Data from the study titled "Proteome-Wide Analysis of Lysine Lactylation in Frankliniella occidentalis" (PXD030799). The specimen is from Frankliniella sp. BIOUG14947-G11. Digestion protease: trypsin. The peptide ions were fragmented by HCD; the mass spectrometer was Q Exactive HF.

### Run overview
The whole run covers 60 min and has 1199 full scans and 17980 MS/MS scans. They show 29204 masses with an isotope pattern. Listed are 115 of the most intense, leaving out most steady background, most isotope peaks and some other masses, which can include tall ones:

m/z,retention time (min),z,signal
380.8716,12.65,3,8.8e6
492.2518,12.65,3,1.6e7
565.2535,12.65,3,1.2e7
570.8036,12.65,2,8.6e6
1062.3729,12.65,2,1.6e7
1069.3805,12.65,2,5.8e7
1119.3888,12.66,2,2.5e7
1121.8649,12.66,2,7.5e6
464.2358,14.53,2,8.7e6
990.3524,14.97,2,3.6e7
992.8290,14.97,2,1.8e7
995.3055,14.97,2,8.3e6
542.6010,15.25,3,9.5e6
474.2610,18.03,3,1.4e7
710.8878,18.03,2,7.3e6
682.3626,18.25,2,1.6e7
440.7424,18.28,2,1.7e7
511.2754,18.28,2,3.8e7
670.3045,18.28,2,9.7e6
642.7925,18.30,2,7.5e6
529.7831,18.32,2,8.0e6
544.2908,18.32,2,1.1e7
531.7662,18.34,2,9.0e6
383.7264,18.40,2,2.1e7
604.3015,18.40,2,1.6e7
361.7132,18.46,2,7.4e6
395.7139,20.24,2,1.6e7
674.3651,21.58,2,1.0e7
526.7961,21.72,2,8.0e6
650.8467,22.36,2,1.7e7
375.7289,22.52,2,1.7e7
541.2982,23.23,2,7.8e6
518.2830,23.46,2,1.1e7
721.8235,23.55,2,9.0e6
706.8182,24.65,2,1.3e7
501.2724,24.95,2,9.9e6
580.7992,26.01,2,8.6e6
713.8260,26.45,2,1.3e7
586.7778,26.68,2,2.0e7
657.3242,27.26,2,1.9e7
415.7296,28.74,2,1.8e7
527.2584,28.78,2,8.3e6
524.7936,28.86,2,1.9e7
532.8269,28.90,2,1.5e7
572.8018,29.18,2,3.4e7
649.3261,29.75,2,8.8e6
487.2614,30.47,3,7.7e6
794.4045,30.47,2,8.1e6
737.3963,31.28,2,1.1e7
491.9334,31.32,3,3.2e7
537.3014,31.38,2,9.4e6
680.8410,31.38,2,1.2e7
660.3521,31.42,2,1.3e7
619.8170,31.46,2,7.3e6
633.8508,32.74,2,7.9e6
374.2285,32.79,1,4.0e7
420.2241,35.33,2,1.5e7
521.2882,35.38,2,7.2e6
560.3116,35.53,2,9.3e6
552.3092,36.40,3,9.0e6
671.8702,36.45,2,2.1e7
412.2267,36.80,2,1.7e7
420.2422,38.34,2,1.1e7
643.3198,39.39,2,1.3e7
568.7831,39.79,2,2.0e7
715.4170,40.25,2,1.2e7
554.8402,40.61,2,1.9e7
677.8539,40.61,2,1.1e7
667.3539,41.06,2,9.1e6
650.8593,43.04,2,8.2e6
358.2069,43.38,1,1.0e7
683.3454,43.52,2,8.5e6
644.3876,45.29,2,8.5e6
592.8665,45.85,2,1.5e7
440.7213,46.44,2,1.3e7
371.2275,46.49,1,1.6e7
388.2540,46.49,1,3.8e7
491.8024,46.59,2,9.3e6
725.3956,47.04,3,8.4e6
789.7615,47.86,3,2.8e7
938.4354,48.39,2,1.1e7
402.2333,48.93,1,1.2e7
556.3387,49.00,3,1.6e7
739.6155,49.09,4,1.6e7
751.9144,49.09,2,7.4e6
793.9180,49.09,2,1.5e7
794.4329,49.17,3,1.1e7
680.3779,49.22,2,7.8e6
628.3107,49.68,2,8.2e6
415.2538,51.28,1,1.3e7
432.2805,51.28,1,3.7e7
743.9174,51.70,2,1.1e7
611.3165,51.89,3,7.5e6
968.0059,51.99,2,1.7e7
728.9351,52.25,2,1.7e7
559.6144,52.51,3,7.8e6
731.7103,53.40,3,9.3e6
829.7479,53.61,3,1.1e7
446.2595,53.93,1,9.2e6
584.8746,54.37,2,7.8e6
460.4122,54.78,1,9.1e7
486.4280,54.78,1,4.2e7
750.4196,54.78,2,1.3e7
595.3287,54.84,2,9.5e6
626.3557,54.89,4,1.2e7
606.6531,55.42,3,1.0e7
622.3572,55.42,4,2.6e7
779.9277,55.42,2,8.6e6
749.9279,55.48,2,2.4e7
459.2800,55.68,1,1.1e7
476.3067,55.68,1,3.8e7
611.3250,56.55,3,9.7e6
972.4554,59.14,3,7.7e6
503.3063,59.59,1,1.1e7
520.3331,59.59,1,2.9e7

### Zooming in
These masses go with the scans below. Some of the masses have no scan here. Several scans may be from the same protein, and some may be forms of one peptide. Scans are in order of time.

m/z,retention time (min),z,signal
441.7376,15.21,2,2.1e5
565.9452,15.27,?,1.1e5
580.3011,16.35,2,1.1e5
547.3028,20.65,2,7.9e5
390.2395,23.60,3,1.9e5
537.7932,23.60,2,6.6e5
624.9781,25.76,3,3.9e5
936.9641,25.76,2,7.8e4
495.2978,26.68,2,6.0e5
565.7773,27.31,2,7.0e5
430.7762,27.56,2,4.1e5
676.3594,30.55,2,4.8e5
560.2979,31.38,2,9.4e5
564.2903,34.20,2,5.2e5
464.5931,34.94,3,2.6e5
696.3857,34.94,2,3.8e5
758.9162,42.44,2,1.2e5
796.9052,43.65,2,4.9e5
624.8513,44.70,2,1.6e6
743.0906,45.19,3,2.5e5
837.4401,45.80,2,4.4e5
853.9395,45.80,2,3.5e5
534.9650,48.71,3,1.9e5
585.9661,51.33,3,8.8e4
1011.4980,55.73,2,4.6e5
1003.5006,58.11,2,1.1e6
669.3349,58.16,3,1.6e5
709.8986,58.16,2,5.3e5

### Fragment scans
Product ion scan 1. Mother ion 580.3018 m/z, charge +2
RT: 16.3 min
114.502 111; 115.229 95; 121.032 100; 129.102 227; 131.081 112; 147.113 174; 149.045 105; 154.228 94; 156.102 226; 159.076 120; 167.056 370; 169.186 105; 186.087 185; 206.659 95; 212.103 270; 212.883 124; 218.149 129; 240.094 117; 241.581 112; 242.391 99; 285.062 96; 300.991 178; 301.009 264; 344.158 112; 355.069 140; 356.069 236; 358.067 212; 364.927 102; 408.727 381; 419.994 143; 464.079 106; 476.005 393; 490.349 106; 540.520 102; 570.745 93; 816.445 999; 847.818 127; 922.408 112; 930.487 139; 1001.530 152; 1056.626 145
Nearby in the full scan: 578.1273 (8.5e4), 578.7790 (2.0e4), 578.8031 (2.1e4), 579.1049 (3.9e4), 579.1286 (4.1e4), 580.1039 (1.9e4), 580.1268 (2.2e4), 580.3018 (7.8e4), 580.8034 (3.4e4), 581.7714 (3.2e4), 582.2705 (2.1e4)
Fragment ions: 147.113 [y1], 218.149 [y2], 816.445 [y7], 408.727 [y7 2+], 930.487 [y8], 1001.530 [y9], 159.076 [b2], 344.158 [b4], 129.102 [y1-H2O], 212.103 [b3-H2O], 131.081 [a2]
Proposed peptide: ASANPDK[Lactyl]VSAK [90%]
Protein: Apolipophorins (LOC113210405, A0A9C6UD72, Frankliniella occidentalis)

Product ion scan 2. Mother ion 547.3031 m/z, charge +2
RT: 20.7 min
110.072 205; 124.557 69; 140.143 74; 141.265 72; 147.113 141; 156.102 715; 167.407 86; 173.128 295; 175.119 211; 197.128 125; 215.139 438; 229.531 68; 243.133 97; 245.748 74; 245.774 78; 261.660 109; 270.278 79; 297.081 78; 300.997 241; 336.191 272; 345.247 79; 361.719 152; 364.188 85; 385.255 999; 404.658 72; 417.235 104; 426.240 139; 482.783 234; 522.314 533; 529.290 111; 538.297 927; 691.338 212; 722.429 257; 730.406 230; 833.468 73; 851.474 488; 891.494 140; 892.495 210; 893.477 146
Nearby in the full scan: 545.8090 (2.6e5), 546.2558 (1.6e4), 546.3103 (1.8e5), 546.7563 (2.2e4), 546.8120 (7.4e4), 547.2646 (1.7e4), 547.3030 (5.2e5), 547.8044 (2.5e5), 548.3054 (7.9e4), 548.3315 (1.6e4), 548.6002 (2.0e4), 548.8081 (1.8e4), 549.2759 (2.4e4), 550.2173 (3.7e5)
Fragment ions: 175.119 [y1], 385.255 [y3], 522.314 [y4], 261.660 [y4 2+], 722.429 [y5], 361.719 [y5 2+], 851.474 [y6], 426.240 [y6 2+], 482.783 [y7 2+], 243.133 [b2], 833.468 [y6-H2O], 417.235 [y6-H2O 2+], 691.338 [b5-H2O], 215.139 [a2], 538.297 [prec-H2O 2+], 110.072 [H immonium]
Proposed peptide: ELEK[Lactyl]HPLR [75%]
Protein: Apolipophorins (LOC113210405, A0A9C6UD72, Frankliniella occidentalis), if the peptide is right

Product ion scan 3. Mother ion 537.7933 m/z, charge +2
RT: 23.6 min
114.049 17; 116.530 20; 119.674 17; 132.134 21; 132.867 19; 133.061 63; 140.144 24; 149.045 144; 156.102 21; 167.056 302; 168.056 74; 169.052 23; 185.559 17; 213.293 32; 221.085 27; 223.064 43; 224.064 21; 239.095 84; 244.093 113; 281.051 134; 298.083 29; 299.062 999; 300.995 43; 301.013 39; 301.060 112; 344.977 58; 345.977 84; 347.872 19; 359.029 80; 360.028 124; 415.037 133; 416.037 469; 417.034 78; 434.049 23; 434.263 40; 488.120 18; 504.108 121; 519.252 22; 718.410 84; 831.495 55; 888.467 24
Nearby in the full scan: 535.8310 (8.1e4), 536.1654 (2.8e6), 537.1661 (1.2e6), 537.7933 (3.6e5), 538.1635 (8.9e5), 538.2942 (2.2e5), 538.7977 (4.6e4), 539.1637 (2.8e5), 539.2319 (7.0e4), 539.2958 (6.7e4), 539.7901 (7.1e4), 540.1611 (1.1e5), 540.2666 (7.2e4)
Fragment ions: 434.263 [y3], 718.410 [y6], 831.495 [y7], 244.093 [b2]
Proposed peptide: DQINAVSK[Lactyl]K [30%]; alternatively DQINAVSKK[Lactyl] [10%]
Protein: Apolipophorins (LOC113210405, A0A9C6UD72, Frankliniella occidentalis), if the peptide is right

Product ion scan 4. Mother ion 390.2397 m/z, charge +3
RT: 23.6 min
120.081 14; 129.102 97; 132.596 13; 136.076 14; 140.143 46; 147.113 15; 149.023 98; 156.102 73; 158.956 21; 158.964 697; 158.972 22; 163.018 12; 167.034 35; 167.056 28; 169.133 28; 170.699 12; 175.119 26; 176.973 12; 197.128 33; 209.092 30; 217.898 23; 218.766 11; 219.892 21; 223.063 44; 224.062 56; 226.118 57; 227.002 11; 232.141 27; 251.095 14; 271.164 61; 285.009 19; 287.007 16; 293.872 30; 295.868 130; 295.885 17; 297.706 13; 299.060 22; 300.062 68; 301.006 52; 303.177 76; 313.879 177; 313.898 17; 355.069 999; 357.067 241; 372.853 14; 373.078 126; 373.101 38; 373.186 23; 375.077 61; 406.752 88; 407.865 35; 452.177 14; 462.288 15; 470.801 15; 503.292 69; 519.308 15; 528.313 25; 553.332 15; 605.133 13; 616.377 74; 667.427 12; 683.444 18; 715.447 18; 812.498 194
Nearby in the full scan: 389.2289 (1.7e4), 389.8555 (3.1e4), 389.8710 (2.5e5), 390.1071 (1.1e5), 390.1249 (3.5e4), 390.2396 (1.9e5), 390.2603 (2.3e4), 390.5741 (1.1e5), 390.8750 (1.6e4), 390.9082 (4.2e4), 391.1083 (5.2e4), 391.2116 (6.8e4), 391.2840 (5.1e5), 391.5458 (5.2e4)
Fragment ions: 175.119 [y1], 232.141 [y2], 303.177 [y3], 503.292 [y4], 616.377 [y5], 715.447 [y6], 812.498 [y7], 406.752 [y7 2+], 470.801 [y8 2+], 528.313 [y9 2+], 553.332 [b5], 462.288 [y8-NH3 2+], 519.308 [y9-H2O 2+]
Proposed peptide: IDKPVLK[Lactyl]AGR [40%]
Protein: Large ribosomal subunit protein uL2 (LOC113208498, A0A6J1SKL8, Frankliniella occidentalis), if the peptide is right

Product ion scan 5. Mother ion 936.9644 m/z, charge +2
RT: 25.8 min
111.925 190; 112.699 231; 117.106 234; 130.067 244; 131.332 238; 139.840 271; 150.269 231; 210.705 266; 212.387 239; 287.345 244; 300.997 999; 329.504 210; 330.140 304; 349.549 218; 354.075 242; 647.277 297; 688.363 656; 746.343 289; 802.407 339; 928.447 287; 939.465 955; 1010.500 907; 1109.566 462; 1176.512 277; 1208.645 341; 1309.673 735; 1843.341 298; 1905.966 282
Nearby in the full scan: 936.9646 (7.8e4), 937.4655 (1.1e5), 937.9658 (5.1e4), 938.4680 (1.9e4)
Fragment ions: 688.363 [y5], 802.407 [y6], 939.465 [y7], 1010.500 [y8], 1109.566 [y9], 1208.645 [y10], 1309.673 [y11], 330.140 [b4], 647.277 [b7-H2O], 746.343 [b8-H2O], 928.447 [prec-NH3 2+]
Proposed peptide: ASGNYATVVAHNPDTK[Lactyl]R [90%]
Protein: Large ribosomal subunit protein uL2 (LOC113208498, A0A6J1SKL8, Frankliniella occidentalis)

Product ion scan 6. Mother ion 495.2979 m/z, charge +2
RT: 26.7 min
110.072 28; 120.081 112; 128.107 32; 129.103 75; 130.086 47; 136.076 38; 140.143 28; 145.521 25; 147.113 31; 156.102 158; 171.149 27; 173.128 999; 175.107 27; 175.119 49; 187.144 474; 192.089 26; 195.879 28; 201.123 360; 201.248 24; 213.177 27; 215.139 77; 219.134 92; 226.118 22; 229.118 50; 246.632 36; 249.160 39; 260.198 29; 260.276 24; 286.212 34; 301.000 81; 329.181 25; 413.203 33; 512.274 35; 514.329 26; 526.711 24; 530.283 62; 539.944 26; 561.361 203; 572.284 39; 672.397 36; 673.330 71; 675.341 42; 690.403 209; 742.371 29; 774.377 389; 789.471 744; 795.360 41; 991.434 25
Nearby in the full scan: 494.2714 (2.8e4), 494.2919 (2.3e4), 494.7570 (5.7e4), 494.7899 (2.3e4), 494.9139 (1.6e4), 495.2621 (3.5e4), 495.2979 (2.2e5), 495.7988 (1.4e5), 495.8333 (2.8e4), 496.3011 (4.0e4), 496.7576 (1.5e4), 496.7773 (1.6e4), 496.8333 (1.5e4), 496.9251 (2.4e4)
Fragment ions: 147.113 [y1], 260.198 [y2], 561.361 [y4], 690.403 [y5], 789.471 [y6], 201.123 [b2], 530.283 [b5], 129.103 [y1-H2O], 130.086 [y1-NH3], 672.397 [y5-H2O], 512.274 [b5-H2O], 173.128 [a2], 229.118 [VE internal]
Proposed peptide: TVVETK[Lactyl]IK [75%]
Protein: Apolipophorins (LOC113210405, A0A9C6UD72, Frankliniella occidentalis), if the peptide is right

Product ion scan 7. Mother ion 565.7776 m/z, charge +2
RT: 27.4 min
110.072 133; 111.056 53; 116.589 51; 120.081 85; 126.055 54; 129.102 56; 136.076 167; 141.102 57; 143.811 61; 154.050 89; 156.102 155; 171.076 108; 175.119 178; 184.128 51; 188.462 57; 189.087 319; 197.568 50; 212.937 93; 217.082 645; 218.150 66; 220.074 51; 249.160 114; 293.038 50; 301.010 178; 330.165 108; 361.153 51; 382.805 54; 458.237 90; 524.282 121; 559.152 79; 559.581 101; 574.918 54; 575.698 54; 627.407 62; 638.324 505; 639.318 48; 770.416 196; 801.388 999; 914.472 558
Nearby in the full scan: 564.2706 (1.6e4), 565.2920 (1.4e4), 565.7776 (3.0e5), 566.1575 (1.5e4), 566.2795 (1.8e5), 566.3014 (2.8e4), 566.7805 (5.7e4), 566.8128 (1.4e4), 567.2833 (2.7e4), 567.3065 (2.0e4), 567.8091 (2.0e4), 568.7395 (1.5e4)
Fragment ions: 175.119 [y1], 524.282 [y3], 638.324 [y4], 801.388 [y5], 914.472 [y6], 217.082 [b2], 330.165 [b3], 189.087 [a2], 136.076 [Y immonium]
Proposed peptide: SEIYNYK[Carboxymethyl]R [75%]
Protein: Apolipophorins (LOC113210405, A0A9C6UD72, Frankliniella occidentalis), if the peptide is right

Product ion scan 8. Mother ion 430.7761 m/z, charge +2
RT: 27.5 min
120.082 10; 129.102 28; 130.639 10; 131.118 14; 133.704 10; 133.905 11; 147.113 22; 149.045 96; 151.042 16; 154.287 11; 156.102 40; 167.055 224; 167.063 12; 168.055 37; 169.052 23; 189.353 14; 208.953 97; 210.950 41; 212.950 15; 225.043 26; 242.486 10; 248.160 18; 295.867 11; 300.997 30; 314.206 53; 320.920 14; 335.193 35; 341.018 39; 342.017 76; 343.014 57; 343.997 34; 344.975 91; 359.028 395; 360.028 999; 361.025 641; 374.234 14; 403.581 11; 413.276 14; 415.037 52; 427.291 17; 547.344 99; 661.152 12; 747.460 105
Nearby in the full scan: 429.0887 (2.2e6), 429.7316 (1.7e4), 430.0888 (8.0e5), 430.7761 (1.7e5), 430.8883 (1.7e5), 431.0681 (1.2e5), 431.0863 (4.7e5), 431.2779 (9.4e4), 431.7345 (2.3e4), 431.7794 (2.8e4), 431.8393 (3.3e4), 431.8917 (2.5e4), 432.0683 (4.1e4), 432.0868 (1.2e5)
Fragment ions: 147.113 [y1], 248.160 [y2], 335.193 [y3], 547.344 [y5], 747.460 [y6], 374.234 [y6 2+], 314.206 [b2], 427.291 [b3], 129.102 [y1-H2O]
Proposed peptide: IK[Lactyl]LVSTK [40%]
Protein: Apolipophorins (LOC113210405, A0A9C6UD72, Frankliniella occidentalis), if the peptide is right

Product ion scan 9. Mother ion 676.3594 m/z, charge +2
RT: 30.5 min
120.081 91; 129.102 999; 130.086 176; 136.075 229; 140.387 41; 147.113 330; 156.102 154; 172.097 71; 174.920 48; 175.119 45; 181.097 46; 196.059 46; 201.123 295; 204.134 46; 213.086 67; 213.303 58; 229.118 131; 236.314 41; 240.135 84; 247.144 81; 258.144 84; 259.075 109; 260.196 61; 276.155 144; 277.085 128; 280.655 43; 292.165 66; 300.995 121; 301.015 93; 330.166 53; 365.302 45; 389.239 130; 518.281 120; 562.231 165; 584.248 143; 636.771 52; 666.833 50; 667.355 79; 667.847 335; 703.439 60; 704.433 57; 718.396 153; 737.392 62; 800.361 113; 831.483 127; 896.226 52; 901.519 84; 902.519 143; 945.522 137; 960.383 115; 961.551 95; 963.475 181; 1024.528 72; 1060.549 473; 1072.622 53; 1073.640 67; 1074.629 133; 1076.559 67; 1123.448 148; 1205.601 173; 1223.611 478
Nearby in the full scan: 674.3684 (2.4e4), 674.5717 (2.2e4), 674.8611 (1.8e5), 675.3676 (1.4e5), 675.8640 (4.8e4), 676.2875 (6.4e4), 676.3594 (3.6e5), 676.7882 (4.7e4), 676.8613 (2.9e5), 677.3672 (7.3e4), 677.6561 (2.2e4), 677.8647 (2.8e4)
Fragment ions: 147.113 [y1], 276.155 [y2], 389.239 [y3], 518.281 [y4], 718.396 [y5], 831.483 [y6], 945.522 [y7], 1060.549 [y8], 1223.611 [y9], 292.165 [b2], 963.475 [b7], 1076.559 [b8], 1205.601 [b9], 129.102 [y1-H2O], 130.086 [y1-NH3], 258.144 [y2-H2O], 667.355 [prec-H2O 2+], 667.847 [prec-NH3 2+], 330.166 [K[Lactyl]E internal], 136.075 [Y immonium]
Proposed peptide: KYDNLK[Lactyl]ELEK [90%]
Protein: Apolipophorins (LOC113210405, A0A9C6UD72, Frankliniella occidentalis)

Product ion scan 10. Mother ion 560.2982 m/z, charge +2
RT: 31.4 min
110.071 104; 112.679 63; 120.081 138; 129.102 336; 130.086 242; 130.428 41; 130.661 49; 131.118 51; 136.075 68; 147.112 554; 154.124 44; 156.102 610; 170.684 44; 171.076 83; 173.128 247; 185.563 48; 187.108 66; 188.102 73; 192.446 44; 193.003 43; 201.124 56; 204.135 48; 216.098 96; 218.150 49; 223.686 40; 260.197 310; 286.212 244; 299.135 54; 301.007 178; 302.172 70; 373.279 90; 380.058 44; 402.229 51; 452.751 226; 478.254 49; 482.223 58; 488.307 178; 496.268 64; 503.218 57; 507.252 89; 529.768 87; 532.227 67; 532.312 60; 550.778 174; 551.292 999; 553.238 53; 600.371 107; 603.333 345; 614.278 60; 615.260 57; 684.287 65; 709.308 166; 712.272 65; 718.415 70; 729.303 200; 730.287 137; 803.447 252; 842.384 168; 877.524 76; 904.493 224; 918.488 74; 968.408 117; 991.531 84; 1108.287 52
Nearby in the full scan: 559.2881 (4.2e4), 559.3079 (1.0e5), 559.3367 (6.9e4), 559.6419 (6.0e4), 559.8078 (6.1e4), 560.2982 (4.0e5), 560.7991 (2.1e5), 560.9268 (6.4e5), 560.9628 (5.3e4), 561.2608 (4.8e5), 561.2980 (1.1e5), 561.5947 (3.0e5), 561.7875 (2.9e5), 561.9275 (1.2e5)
Fragment ions: 147.112 [y1], 260.197 [y2], 373.279 [y3], 488.307 [y4], 603.333 [y5], 302.172 [y5 2+], 803.447 [y6], 402.229 [y6 2+], 904.493 [y7], 452.751 [y7 2+], 991.531 [y8], 496.268 [y8 2+], 216.098 [b2], 129.102 [y1-H2O], 130.086 [y1-NH3], 299.135 [b3-H2O], 614.278 [b5-H2O], 615.260 [b5-NH3], 729.303 [b6-H2O], 730.287 [b6-NH3], 842.384 [b7-H2O], 188.102 [a2], 551.292 [prec-H2O 2+], 532.227 [TK[Lactyl]DD internal]
Proposed peptide: QSTK[Lactyl]DDILK [90%]
Protein: Apolipophorins (LOC113210405, A0A9C6UD72, Frankliniella occidentalis)

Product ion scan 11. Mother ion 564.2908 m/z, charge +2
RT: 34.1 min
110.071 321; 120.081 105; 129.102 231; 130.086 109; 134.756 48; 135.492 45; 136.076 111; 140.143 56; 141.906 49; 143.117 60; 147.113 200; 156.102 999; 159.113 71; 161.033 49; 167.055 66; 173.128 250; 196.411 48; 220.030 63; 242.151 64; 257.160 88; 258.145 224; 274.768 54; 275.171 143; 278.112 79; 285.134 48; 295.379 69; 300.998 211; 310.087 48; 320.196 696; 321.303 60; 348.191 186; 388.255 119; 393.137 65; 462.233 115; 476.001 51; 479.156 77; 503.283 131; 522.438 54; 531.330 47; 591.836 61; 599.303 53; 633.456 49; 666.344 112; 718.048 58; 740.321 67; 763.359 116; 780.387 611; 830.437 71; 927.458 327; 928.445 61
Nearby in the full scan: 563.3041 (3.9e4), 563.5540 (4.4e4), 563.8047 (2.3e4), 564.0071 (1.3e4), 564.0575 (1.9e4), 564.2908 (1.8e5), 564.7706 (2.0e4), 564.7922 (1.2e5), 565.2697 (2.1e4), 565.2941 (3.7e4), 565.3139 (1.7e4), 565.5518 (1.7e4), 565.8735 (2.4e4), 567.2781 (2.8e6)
Fragment ions: 147.113 [y1], 275.171 [y2], 388.255 [y3], 503.283 [y4], 666.344 [y5], 780.387 [y6], 927.458 [y7], 348.191 [b2], 462.233 [b3], 740.321 [b5], 129.102 [y1-H2O], 130.086 [y1-NH3], 257.160 [y2-H2O], 258.145 [y2-NH3], 763.359 [y6-NH3], 173.128 [a1], 320.196 [a2], 242.151 [IQ internal], 278.112 [NY internal], 393.137 [NYD internal], 120.081 [F immonium], 136.076 [Y immonium]
Proposed peptide: K[Lactyl]FNYDIQK [90%]
Protein: Apolipophorins (LOC113210405, A0A9C6UD72, Frankliniella occidentalis)

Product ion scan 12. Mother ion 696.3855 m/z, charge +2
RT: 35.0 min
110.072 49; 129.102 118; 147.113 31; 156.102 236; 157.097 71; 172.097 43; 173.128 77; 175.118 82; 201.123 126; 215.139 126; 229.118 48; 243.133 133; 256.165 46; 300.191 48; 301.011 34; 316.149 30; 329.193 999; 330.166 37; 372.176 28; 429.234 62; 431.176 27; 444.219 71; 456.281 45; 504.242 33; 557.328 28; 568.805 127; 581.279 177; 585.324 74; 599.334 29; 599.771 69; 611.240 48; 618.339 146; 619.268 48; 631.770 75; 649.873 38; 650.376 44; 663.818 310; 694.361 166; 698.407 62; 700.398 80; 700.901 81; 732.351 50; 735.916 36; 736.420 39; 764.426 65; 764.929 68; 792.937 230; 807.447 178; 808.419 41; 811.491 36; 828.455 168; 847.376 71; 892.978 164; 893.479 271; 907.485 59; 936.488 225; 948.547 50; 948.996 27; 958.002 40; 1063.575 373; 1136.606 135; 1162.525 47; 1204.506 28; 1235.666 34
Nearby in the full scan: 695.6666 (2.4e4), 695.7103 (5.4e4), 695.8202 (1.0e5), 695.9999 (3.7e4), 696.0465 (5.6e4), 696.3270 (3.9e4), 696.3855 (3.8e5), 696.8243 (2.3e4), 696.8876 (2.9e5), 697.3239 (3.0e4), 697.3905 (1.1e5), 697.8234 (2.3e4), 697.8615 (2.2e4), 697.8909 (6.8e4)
Fragment ions: 175.118 [y1], 329.193 [y3], 444.219 [y4], 581.279 [y5], 694.361 [y6], 807.447 [y7], 936.488 [y8], 1136.606 [y9], 568.805 [y9 2+], 1235.666 [y10], 618.339 [y10 2+], 157.097 [b2], 256.165 [b3], 456.281 [b4], 585.324 [b5], 698.407 [b6], 811.491 [b7], 948.547 [b8], 1063.575 [b9], 129.102 [a2], 557.328 [a5], 215.139 [EI-CO internal], 243.133 [EI internal], 300.191 [VK[Lactyl] internal], 330.166 [K[Lactyl]E internal], 429.234 [VK[Lactyl]E internal], 110.072 [H immonium]
Proposed peptide: GVVK[Lactyl]EIIHDPGR [90%]
Protein: Large ribosomal subunit protein uL2 (LOC113208498, A0A6J1SKL8, Frankliniella occidentalis)

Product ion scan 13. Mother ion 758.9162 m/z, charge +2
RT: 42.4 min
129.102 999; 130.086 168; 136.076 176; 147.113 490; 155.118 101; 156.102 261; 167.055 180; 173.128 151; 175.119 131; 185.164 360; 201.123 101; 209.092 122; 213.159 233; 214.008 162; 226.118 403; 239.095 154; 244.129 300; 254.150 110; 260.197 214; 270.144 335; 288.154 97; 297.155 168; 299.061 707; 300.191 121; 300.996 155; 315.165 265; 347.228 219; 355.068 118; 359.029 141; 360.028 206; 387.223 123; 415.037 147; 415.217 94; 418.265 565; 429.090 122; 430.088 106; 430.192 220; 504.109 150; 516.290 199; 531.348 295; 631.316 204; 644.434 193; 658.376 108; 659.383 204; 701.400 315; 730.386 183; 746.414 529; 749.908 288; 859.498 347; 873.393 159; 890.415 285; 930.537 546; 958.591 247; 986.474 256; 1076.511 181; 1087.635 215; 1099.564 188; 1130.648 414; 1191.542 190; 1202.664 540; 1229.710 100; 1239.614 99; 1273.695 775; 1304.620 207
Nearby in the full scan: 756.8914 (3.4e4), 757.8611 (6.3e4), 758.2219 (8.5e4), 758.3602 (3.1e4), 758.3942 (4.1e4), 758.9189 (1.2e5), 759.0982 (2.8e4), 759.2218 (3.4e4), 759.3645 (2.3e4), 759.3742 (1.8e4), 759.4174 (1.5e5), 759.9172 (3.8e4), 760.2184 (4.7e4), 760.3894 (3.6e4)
Fragment ions: 147.113 [y1], 260.197 [y2], 347.228 [y3], 418.265 [y4], 531.348 [y5], 644.434 [y6], 958.591 [y8], 1087.635 [y9], 1202.664 [y10], 1273.695 [y11], 701.400 [y12 2+], 244.129 [b2], 315.165 [b3], 430.192 [b4], 873.393 [b7], 986.474 [b8], 1099.564 [b9], 129.102 [y1-H2O], 130.086 [y1-NH3], 226.118 [b2-H2O], 297.155 [b3-H2O], 1239.614 [b11-H2O], 749.908 [prec-H2O 2+], 173.128 [SL-CO internal], 201.123 [SL internal]
Proposed peptide: DKADENK[Lactyl]IIASLK [90%]
Protein: Apolipophorins (LOC113210405, A0A9C6UD72, Frankliniella occidentalis)

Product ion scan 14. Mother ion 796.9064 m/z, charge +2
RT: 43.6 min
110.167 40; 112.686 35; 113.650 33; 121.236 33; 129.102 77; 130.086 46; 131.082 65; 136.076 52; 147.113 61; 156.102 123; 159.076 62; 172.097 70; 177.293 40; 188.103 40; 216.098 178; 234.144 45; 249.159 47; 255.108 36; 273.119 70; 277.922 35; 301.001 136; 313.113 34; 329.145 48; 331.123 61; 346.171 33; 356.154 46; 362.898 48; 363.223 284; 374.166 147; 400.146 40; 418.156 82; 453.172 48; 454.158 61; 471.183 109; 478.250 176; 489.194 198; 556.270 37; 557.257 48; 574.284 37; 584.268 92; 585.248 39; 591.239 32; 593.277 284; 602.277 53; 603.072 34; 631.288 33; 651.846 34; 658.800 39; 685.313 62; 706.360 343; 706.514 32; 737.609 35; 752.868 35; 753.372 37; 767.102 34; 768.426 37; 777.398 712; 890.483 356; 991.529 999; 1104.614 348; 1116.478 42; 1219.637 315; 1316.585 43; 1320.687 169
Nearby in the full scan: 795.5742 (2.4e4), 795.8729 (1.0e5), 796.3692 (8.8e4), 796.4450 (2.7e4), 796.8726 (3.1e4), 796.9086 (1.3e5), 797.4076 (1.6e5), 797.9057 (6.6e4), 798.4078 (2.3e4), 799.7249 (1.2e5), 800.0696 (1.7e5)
Fragment ions: 147.113 [y1], 890.483 [y7], 991.529 [y8], 1104.614 [y9], 1219.637 [y10], 1320.687 [y11], 159.076 [b2], 273.119 [b3], 374.166 [b4], 489.194 [b5], 602.277 [b6], 129.102 [y1-H2O], 130.086 [y1-NH3], 651.846 [y11-H2O 2+], 752.868 [y13-NH3 2+], 255.108 [b3-H2O], 356.154 [b4-H2O], 471.183 [b5-H2O], 584.268 [b6-H2O], 585.248 [b6-NH3], 685.313 [b7-H2O], 131.082 [a2], 346.171 [a4], 574.284 [a6], 188.103 [NT-CO internal], 216.098 [NT internal], 313.113 [NTD-H2O internal], 331.123 [NTD internal], 418.156 [SNTD internal], 753.372 [y13-NH3 2+ isotope]
Proposed peptide: ASNTDITVSLDDK[hydroxyisobutyryl]K [90%]
Protein: a variant or close relative of Apolipophorins (LOC113210405, A0A9C6UD72, Frankliniella occidentalis)

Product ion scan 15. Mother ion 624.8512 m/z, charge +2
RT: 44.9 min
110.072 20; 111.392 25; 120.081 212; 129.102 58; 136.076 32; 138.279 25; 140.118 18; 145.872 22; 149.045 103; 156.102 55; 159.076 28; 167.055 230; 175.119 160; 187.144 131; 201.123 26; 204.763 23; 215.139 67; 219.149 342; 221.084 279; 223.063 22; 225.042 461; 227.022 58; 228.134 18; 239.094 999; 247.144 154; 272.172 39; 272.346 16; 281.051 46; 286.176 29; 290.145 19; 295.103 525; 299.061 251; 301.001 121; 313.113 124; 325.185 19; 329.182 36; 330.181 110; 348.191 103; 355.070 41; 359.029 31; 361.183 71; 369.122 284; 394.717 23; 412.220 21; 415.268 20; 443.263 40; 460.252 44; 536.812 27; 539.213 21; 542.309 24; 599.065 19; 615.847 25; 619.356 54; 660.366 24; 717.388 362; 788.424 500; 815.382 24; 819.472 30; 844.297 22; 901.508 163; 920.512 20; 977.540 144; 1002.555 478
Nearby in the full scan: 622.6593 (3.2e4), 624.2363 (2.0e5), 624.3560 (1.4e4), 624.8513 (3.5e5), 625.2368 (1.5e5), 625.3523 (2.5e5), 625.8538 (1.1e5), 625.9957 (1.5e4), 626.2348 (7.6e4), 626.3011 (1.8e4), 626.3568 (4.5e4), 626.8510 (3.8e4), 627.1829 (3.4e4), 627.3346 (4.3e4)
Fragment ions: 175.119 [y1], 290.145 [y2], 361.183 [y3], 460.252 [y4], 660.366 [y5], 717.388 [y6], 788.424 [y7], 394.717 [y7 2+], 901.508 [y8], 1002.555 [y9], 247.144 [b2], 348.191 [b3], 542.309 [y10-H2O 2+], 330.181 [b3-H2O], 443.263 [b4-H2O], 219.149 [a2], 615.847 [prec-H2O 2+], 286.176 [TLA internal], 329.182 [AGK[Lactyl] internal], 120.081 [F immonium]
Proposed peptide: FVTLAGK[Lactyl]VADR [75%]
Protein: Apolipophorins (LOC113210405, A0A9C6UD72, Frankliniella occidentalis), if the peptide is right

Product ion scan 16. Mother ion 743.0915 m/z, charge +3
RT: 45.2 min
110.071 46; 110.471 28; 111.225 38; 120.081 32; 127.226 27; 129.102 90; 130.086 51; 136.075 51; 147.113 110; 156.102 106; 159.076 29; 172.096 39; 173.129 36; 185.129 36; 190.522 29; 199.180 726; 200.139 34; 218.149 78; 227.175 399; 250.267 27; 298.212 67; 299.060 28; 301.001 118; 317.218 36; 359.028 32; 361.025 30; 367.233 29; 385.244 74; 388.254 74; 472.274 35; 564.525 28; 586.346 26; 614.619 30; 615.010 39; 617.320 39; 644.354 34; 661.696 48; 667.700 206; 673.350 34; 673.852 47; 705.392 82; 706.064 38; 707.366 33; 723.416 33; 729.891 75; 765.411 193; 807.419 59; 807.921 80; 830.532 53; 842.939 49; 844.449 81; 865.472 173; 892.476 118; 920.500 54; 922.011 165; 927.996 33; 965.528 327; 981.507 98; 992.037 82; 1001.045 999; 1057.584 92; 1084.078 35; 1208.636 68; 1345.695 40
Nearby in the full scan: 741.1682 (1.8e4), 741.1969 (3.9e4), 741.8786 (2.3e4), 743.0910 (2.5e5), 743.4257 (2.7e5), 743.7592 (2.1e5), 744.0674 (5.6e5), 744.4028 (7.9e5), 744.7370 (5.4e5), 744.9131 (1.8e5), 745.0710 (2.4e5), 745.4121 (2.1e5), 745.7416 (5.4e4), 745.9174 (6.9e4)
Fragment ions: 147.113 [y1], 218.149 [y2], 317.218 [y3], 388.254 [y4], 617.320 [y6], 844.449 [y8], 981.507 [y9], 1208.636 [y11], 1345.695 [y12], 673.350 [y12 2+], 729.891 [y13 2+], 765.411 [y14 2+], 865.472 [y15 2+], 922.011 [y16 2+], 965.528 [y17 2+], 1001.045 [y18 2+], 667.700 [y18 3+], 1057.584 [y19 2+], 705.392 [y19 3+], 227.175 [b2], 298.212 [b3], 385.244 [b4], 920.500 [b16 2+], 129.102 [y1-H2O], 130.086 [y1-NH3], 200.139 [y2-H2O], 992.037 [y18-H2O 2+], 367.233 [b4-H2O], 199.180 [a2], 159.076 [AS internal], 185.129 [IA internal], 472.274 [ASLK[Lactyl] internal], 110.071 [H immonium], 673.852 [y12 2+ isotope]
Proposed peptide: IIASLK[Lactyl]AIHNIHNLNDAVAK [90%]
Protein: Apolipophorins (LOC113210405, A0A9C6UD72, Frankliniella occidentalis)

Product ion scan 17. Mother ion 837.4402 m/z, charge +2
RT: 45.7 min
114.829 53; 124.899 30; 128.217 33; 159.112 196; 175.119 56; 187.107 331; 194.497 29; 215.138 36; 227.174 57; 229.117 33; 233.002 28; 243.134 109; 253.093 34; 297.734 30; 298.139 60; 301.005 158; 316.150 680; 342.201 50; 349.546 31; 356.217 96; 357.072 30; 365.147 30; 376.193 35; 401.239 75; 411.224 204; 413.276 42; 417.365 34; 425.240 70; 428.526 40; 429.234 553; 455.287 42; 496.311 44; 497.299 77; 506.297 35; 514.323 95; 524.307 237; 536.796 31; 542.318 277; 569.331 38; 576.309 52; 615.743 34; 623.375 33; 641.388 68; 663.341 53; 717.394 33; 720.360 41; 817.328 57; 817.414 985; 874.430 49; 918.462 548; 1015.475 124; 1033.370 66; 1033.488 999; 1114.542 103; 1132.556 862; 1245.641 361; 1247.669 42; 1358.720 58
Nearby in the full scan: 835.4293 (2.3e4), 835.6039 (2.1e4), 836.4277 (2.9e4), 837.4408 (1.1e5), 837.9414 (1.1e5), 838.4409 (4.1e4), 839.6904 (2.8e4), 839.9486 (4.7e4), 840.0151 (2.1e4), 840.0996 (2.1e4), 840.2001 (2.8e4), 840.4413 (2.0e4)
Fragment ions: 175.119 [y1], 376.193 [y3], 576.309 [y4], 663.341 [y5], 720.360 [y6], 817.414 [y7], 918.462 [y8], 1033.488 [y9], 1132.556 [y10], 1245.641 [y11], 1358.720 [y12], 187.107 [b2], 316.150 [b3], 429.234 [b4], 542.318 [b5], 641.388 [b6], 1015.475 [y9-H2O], 1114.542 [y10-H2O], 298.139 [b3-H2O], 411.224 [b4-H2O], 524.307 [b5-H2O], 623.375 [b6-H2O], 159.112 [a2], 401.239 [a4], 514.323 [a5], 215.138 [EL-CO internal], 227.174 [LL internal], 229.117 [VE internal], 243.134 [EL internal], 342.201 [VEL internal], 356.217 [ELL internal], 455.287 [VELL internal]
Proposed peptide: SVELLVDTPGSK[Lactyl]SNR [90%]
Protein: Apolipophorins (LOC113210405, A0A9C6UD72, Frankliniella occidentalis)

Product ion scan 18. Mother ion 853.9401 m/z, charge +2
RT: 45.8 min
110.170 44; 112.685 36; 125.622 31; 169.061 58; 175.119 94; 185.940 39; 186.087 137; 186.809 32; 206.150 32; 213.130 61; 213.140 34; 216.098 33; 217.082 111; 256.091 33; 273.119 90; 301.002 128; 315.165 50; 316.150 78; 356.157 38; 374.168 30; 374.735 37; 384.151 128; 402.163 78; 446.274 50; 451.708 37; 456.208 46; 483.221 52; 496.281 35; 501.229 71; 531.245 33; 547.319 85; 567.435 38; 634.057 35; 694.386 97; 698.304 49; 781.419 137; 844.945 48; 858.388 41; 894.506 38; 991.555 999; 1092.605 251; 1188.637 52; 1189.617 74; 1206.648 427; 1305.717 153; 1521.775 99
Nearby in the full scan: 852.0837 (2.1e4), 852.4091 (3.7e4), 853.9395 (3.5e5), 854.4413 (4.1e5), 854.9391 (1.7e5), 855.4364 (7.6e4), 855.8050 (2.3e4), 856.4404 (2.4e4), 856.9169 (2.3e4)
Fragment ions: 175.119 [y1], 446.274 [y3], 547.319 [y4], 694.386 [y5], 781.419 [y6], 894.506 [y7], 991.555 [y8], 496.281 [y8 2+], 1092.605 [y9], 1206.648 [y10], 1305.717 [y11], 186.087 [b2], 273.119 [b3], 402.163 [b4], 501.229 [b5], 1188.637 [y10-H2O], 1189.617 [y10-NH3], 169.061 [b2-NH3], 256.091 [b3-NH3], 384.151 [b4-H2O], 483.221 [b5-H2O], 698.304 [b7-H2O], 374.168 [a4], 216.098 [QS internal], 217.082 [SE internal], 315.165 [VNT internal], 316.150 [SEV internal]
Proposed peptide: GQSEVNTPLSFTAK[Lactyl]R [90%]
Protein: Apolipophorins (LOC113210405, A0A9C6UD72, Frankliniella occidentalis)

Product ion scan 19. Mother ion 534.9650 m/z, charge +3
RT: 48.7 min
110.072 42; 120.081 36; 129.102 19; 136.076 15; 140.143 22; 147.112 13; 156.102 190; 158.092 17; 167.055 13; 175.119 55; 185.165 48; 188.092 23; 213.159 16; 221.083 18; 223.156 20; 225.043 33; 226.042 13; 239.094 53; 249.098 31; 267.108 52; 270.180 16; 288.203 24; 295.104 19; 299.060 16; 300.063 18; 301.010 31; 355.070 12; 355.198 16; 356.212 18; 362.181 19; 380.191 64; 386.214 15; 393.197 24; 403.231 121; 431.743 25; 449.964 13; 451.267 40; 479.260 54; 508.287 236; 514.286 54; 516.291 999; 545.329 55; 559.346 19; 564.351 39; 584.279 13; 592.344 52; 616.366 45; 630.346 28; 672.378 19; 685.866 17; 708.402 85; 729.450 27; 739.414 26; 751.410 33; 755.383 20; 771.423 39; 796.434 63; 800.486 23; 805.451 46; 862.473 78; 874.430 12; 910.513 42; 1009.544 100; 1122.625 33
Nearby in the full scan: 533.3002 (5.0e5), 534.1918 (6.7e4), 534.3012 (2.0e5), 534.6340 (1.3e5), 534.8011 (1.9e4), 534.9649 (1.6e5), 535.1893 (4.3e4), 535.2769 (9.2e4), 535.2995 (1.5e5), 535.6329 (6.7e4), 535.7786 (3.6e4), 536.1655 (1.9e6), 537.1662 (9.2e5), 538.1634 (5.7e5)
Fragment ions: 175.119 [y1], 288.203 [y2], 451.267 [y3], 508.287 [y4], 708.402 [y5], 805.451 [y6], 403.231 [y6 2+], 862.473 [y7], 431.743 [y7 2+], 1009.544 [y8], 1122.625 [y9], 630.346 [y10 2+], 751.410 [y12 2+], 213.159 [b2], 479.260 [b4], 592.344 [b5], 739.414 [b6], 796.434 [b7], 158.092 [y1-NH3], 685.866 [y11-H2O 2+], 185.165 [a2], 564.351 [a5], 355.198 [GPK[Lactyl] internal], 362.181 [LEH-H2O internal], 380.191 [LEH internal], 110.072 [H immonium], 120.081 [F immonium], 136.076 [Y immonium]
Proposed peptide: VLEHIFGPK[Lactyl]GYIR isolated at M+2 [90%]
Protein: Apolipophorins (LOC113210405, A0A9C6UD72, Frankliniella occidentalis)

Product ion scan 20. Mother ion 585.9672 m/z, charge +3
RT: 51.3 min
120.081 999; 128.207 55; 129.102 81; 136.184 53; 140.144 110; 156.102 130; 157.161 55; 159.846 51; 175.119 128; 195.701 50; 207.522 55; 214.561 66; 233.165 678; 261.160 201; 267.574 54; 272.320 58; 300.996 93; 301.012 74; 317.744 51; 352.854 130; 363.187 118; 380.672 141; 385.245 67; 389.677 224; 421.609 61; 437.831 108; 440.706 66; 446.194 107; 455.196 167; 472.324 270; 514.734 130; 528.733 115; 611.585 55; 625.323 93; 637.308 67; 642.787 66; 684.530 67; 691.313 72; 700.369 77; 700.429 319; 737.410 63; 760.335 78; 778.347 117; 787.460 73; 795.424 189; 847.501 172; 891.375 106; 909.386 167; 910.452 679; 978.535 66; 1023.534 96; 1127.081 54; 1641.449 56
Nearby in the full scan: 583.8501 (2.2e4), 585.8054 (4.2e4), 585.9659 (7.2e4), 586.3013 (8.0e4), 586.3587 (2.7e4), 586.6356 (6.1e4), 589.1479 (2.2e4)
Fragment ions: 175.119 [y1], 472.324 [y4], 700.429 [y6], 847.501 [y7], 978.535 [y8], 691.313 [b5], 778.347 [b6], 389.677 [b6 2+], 909.386 [b7], 455.196 [b7 2+], 528.733 [b8 2+], 642.787 [b10 2+], 760.335 [b6-H2O], 380.672 [b6-H2O 2+], 891.375 [b7-H2O], 446.194 [b7-H2O 2+], 233.165 [FI-CO internal], 261.160 [FI internal], 120.081 [F immonium]
Proposed peptide: DTHHK[Lactyl]SMFIDALIR [35%]
Protein: Apolipophorins (LOC113210405, A0A9C6UD72, Frankliniella occidentalis), if the peptide is right

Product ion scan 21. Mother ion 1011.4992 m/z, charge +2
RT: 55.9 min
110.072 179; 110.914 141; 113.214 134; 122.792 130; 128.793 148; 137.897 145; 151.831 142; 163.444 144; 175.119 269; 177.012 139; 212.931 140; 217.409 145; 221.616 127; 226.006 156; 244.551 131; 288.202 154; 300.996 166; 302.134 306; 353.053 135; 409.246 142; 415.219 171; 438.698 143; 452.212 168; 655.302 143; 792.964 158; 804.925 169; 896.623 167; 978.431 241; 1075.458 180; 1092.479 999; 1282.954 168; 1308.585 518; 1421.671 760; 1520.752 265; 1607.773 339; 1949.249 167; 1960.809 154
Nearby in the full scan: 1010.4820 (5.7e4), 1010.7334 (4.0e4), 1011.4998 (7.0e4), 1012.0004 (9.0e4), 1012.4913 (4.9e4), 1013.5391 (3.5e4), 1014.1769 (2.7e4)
Fragment ions: 175.119 [y1], 288.202 [y2], 978.431 [y8], 1092.479 [y9], 302.134 [b3], 415.219 [b4], 1075.458 [y9-NH3]
Proposed peptide: ETALSVLK[hydroxyisobutyryl]NTEEDSEIR isolated at M+2 [30%]; alternatively ETALSVLK[hydroxyisobutyryl]N[Deamidated]TEEDSEIR isolated at M+1 [10%]
Protein: Apolipophorins (LOC113210405, A0A9C6UD72, Frankliniella occidentalis), if the peptide is right

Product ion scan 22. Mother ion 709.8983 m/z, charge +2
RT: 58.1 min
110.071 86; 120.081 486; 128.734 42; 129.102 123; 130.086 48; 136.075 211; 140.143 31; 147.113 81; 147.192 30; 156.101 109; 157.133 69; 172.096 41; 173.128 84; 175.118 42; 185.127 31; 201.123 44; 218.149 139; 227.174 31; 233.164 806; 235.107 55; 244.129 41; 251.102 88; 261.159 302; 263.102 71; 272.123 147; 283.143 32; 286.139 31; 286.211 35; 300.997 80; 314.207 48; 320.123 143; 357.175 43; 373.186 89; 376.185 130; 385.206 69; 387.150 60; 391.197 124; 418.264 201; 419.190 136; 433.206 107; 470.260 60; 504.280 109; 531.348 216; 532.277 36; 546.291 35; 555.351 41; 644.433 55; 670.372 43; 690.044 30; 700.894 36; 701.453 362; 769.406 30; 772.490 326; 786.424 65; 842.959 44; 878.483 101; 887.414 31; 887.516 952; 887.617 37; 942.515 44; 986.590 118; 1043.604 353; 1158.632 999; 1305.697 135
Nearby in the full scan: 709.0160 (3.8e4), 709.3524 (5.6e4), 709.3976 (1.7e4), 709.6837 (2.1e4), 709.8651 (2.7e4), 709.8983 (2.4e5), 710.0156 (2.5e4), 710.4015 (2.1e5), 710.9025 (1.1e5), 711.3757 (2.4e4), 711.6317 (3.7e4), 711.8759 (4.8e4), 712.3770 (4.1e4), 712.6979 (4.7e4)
Fragment ions: 147.113 [y1], 218.149 [y2], 418.264 [y3], 531.348 [y4], 644.433 [y5], 701.453 [y6], 772.490 [y7], 887.516 [y8], 986.590 [y9], 1043.604 [y10], 1158.632 [y11], 1305.697 [y12], 261.159 [b2], 376.185 [b3], 433.206 [b4], 532.277 [b5], 129.102 [y1-H2O], 130.086 [y1-NH3], 201.123 [y2-NH3], 233.164 [a2], 504.280 [a5], 700.894 [prec-H2O 2+], 227.174 [IL internal], 235.107 [FD-CO internal], 263.102 [FD internal], 272.123 [DGV internal], 286.139 [VDA internal], 286.211 [LK[Lactyl]-CO internal], 314.207 [LK[Lactyl] internal], 320.123 [FDG internal], 357.175 [DAGI internal], 387.150 [DGVD internal], 419.190 [FDGV internal], 120.081 [F immonium]
Proposed peptide: IFDGVDAGILK[Lactyl]AK [90%]
Protein: Apolipophorins (LOC113210405, A0A9C6UD72, Frankliniella occidentalis)

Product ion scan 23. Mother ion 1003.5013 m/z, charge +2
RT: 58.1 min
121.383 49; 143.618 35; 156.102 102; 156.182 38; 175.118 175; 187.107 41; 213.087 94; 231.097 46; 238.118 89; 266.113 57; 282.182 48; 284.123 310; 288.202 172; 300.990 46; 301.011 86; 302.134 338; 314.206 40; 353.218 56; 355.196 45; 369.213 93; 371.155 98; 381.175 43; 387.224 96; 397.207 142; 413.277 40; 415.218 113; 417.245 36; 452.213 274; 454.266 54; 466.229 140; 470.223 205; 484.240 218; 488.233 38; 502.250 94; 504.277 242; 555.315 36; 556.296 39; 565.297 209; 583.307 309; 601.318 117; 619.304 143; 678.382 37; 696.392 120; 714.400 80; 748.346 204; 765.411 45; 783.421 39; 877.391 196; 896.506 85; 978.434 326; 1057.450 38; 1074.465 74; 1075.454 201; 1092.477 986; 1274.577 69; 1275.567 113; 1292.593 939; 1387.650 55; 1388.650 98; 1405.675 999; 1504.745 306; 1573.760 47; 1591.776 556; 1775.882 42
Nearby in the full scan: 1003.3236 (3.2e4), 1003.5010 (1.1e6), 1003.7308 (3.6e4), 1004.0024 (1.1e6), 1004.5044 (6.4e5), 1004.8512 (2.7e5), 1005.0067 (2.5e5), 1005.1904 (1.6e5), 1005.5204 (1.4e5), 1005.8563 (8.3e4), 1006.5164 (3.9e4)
Fragment ions: 175.118 [y1], 288.202 [y2], 417.245 [y3], 504.277 [y4], 619.304 [y5], 748.346 [y6], 877.391 [y7], 978.434 [y8], 1092.477 [y9], 1292.593 [y10], 1405.675 [y11], 1504.745 [y12], 1591.776 [y13], 1775.882 [y15], 231.097 [b2], 302.134 [b3], 415.218 [b4], 502.250 [b5], 601.318 [b6], 714.400 [b7], 1074.465 [y9-H2O], 1075.454 [y9-NH3], 1274.577 [y10-H2O], 1275.567 [y10-NH3], 1388.650 [y11-NH3], 1573.760 [y13-H2O], 213.087 [b2-H2O], 284.123 [b3-H2O], 397.207 [b4-H2O], 484.240 [b5-H2O], 583.307 [b6-H2O], 696.392 [b7-H2O], 896.506 [b8-H2O], 556.296 [b10-H2O 2+], 387.224 [a4], 187.107 [SV internal], 314.206 [LK[Lactyl] internal], 413.277 [VLK[Lactyl] internal]
Proposed peptide: ETALSVLK[Lactyl]NTEEDSEIR [90%]
Protein: Apolipophorins (LOC113210405, A0A9C6UD72, Frankliniella occidentalis)

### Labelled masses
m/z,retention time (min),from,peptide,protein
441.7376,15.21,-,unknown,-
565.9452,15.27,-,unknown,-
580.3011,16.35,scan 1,ASANPDK[Lactyl]VSAK,Apolipophorins (A0A9C6UD72)
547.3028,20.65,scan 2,ELEK[Lactyl]HPLR (uncertain),"Apolipophorins (A0A9C6UD72), if the peptide is right"
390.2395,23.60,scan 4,IDKPVLK[Lactyl]AGR (only a guess),"Large ribosomal subunit protein uL2 (A0A6J1SKL8), if the peptide is right"
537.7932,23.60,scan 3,DQINAVSK[Lactyl]K (only a guess),"Apolipophorins (A0A9C6UD72), if the peptide is right"
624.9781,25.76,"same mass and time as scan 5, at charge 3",ASGNYATVVAHNPDTK[Lactyl]R,Large ribosomal subunit protein uL2 (A0A6J1SKL8)
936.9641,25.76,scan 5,ASGNYATVVAHNPDTK[Lactyl]R,Large ribosomal subunit protein uL2 (A0A6J1SKL8)
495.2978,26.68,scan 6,TVVETK[Lactyl]IK (uncertain),"Apolipophorins (A0A9C6UD72), if the peptide is right"
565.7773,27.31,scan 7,SEIYNYK[Carboxymethyl]R (uncertain),"Apolipophorins (A0A9C6UD72), if the peptide is right"
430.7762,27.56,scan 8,IK[Lactyl]LVSTK (only a guess),"Apolipophorins (A0A9C6UD72), if the peptide is right"
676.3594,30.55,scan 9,KYDNLK[Lactyl]ELEK,Apolipophorins (A0A9C6UD72)
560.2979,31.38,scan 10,QSTK[Lactyl]DDILK,Apolipophorins (A0A9C6UD72)
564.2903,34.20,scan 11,K[Lactyl]FNYDIQK,Apolipophorins (A0A9C6UD72)
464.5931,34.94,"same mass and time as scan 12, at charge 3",GVVK[Lactyl]EIIHDPGR,Large ribosomal subunit protein uL2 (A0A6J1SKL8)
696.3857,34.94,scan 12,GVVK[Lactyl]EIIHDPGR,Large ribosomal subunit protein uL2 (A0A6J1SKL8)
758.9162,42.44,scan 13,DKADENK[Lactyl]IIASLK,Apolipophorins (A0A9C6UD72)
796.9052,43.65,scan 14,ASNTDITVSLDDK[hydroxyisobutyryl]K,a variant or close relative of Apolipophorins (A0A9C6UD72)
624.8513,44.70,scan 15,FVTLAGK[Lactyl]VADR (uncertain),"Apolipophorins (A0A9C6UD72), if the peptide is right"
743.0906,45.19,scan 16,IIASLK[Lactyl]AIHNIHNLNDAVAK,Apolipophorins (A0A9C6UD72)
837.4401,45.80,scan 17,SVELLVDTPGSK[Lactyl]SNR,Apolipophorins (A0A9C6UD72)
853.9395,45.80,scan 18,GQSEVNTPLSFTAK[Lactyl]R,Apolipophorins (A0A9C6UD72)
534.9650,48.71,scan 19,VLEHIFGPK[Lactyl]GYIR isolated at M+2,Apolipophorins (A0A9C6UD72)
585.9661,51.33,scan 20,DTHHK[Lactyl]SMFIDALIR (only a guess),"Apolipophorins (A0A9C6UD72), if the peptide is right"
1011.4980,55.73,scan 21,ETALSVLK[hydroxyisobutyryl]NTEEDSEIR isolated at M+2 (only a guess),"Apolipophorins (A0A9C6UD72), if the peptide is right"
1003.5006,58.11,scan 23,ETALSVLK[Lactyl]NTEEDSEIR,Apolipophorins (A0A9C6UD72)
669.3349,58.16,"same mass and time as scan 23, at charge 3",ETALSVLK[Lactyl]NTEEDSEIR,Apolipophorins (A0A9C6UD72)
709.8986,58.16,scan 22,IFDGVDAGILK[Lactyl]AK,Apolipophorins (A0A9C6UD72)

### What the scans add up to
- Scans 1, 9, 10, 11, 13, 14, 16, 17, 18, 19, 22 and 23: 12 peptides of Apolipophorins (LOC113210405, A0A9C6UD72, Frankliniella occidentalis) or of its close relatives. Scans 2, 3, 6, 7, 8, 15, 20 and 21 may belong here too.
- Scans 5 and 12: 2 peptides of Large ribosomal subunit protein uL2 (LOC113208498, A0A6J1SKL8, Frankliniella occidentalis). These scans cover residues 43-54 and 129-145 of its 258 residues. Scan 4 may belong here too.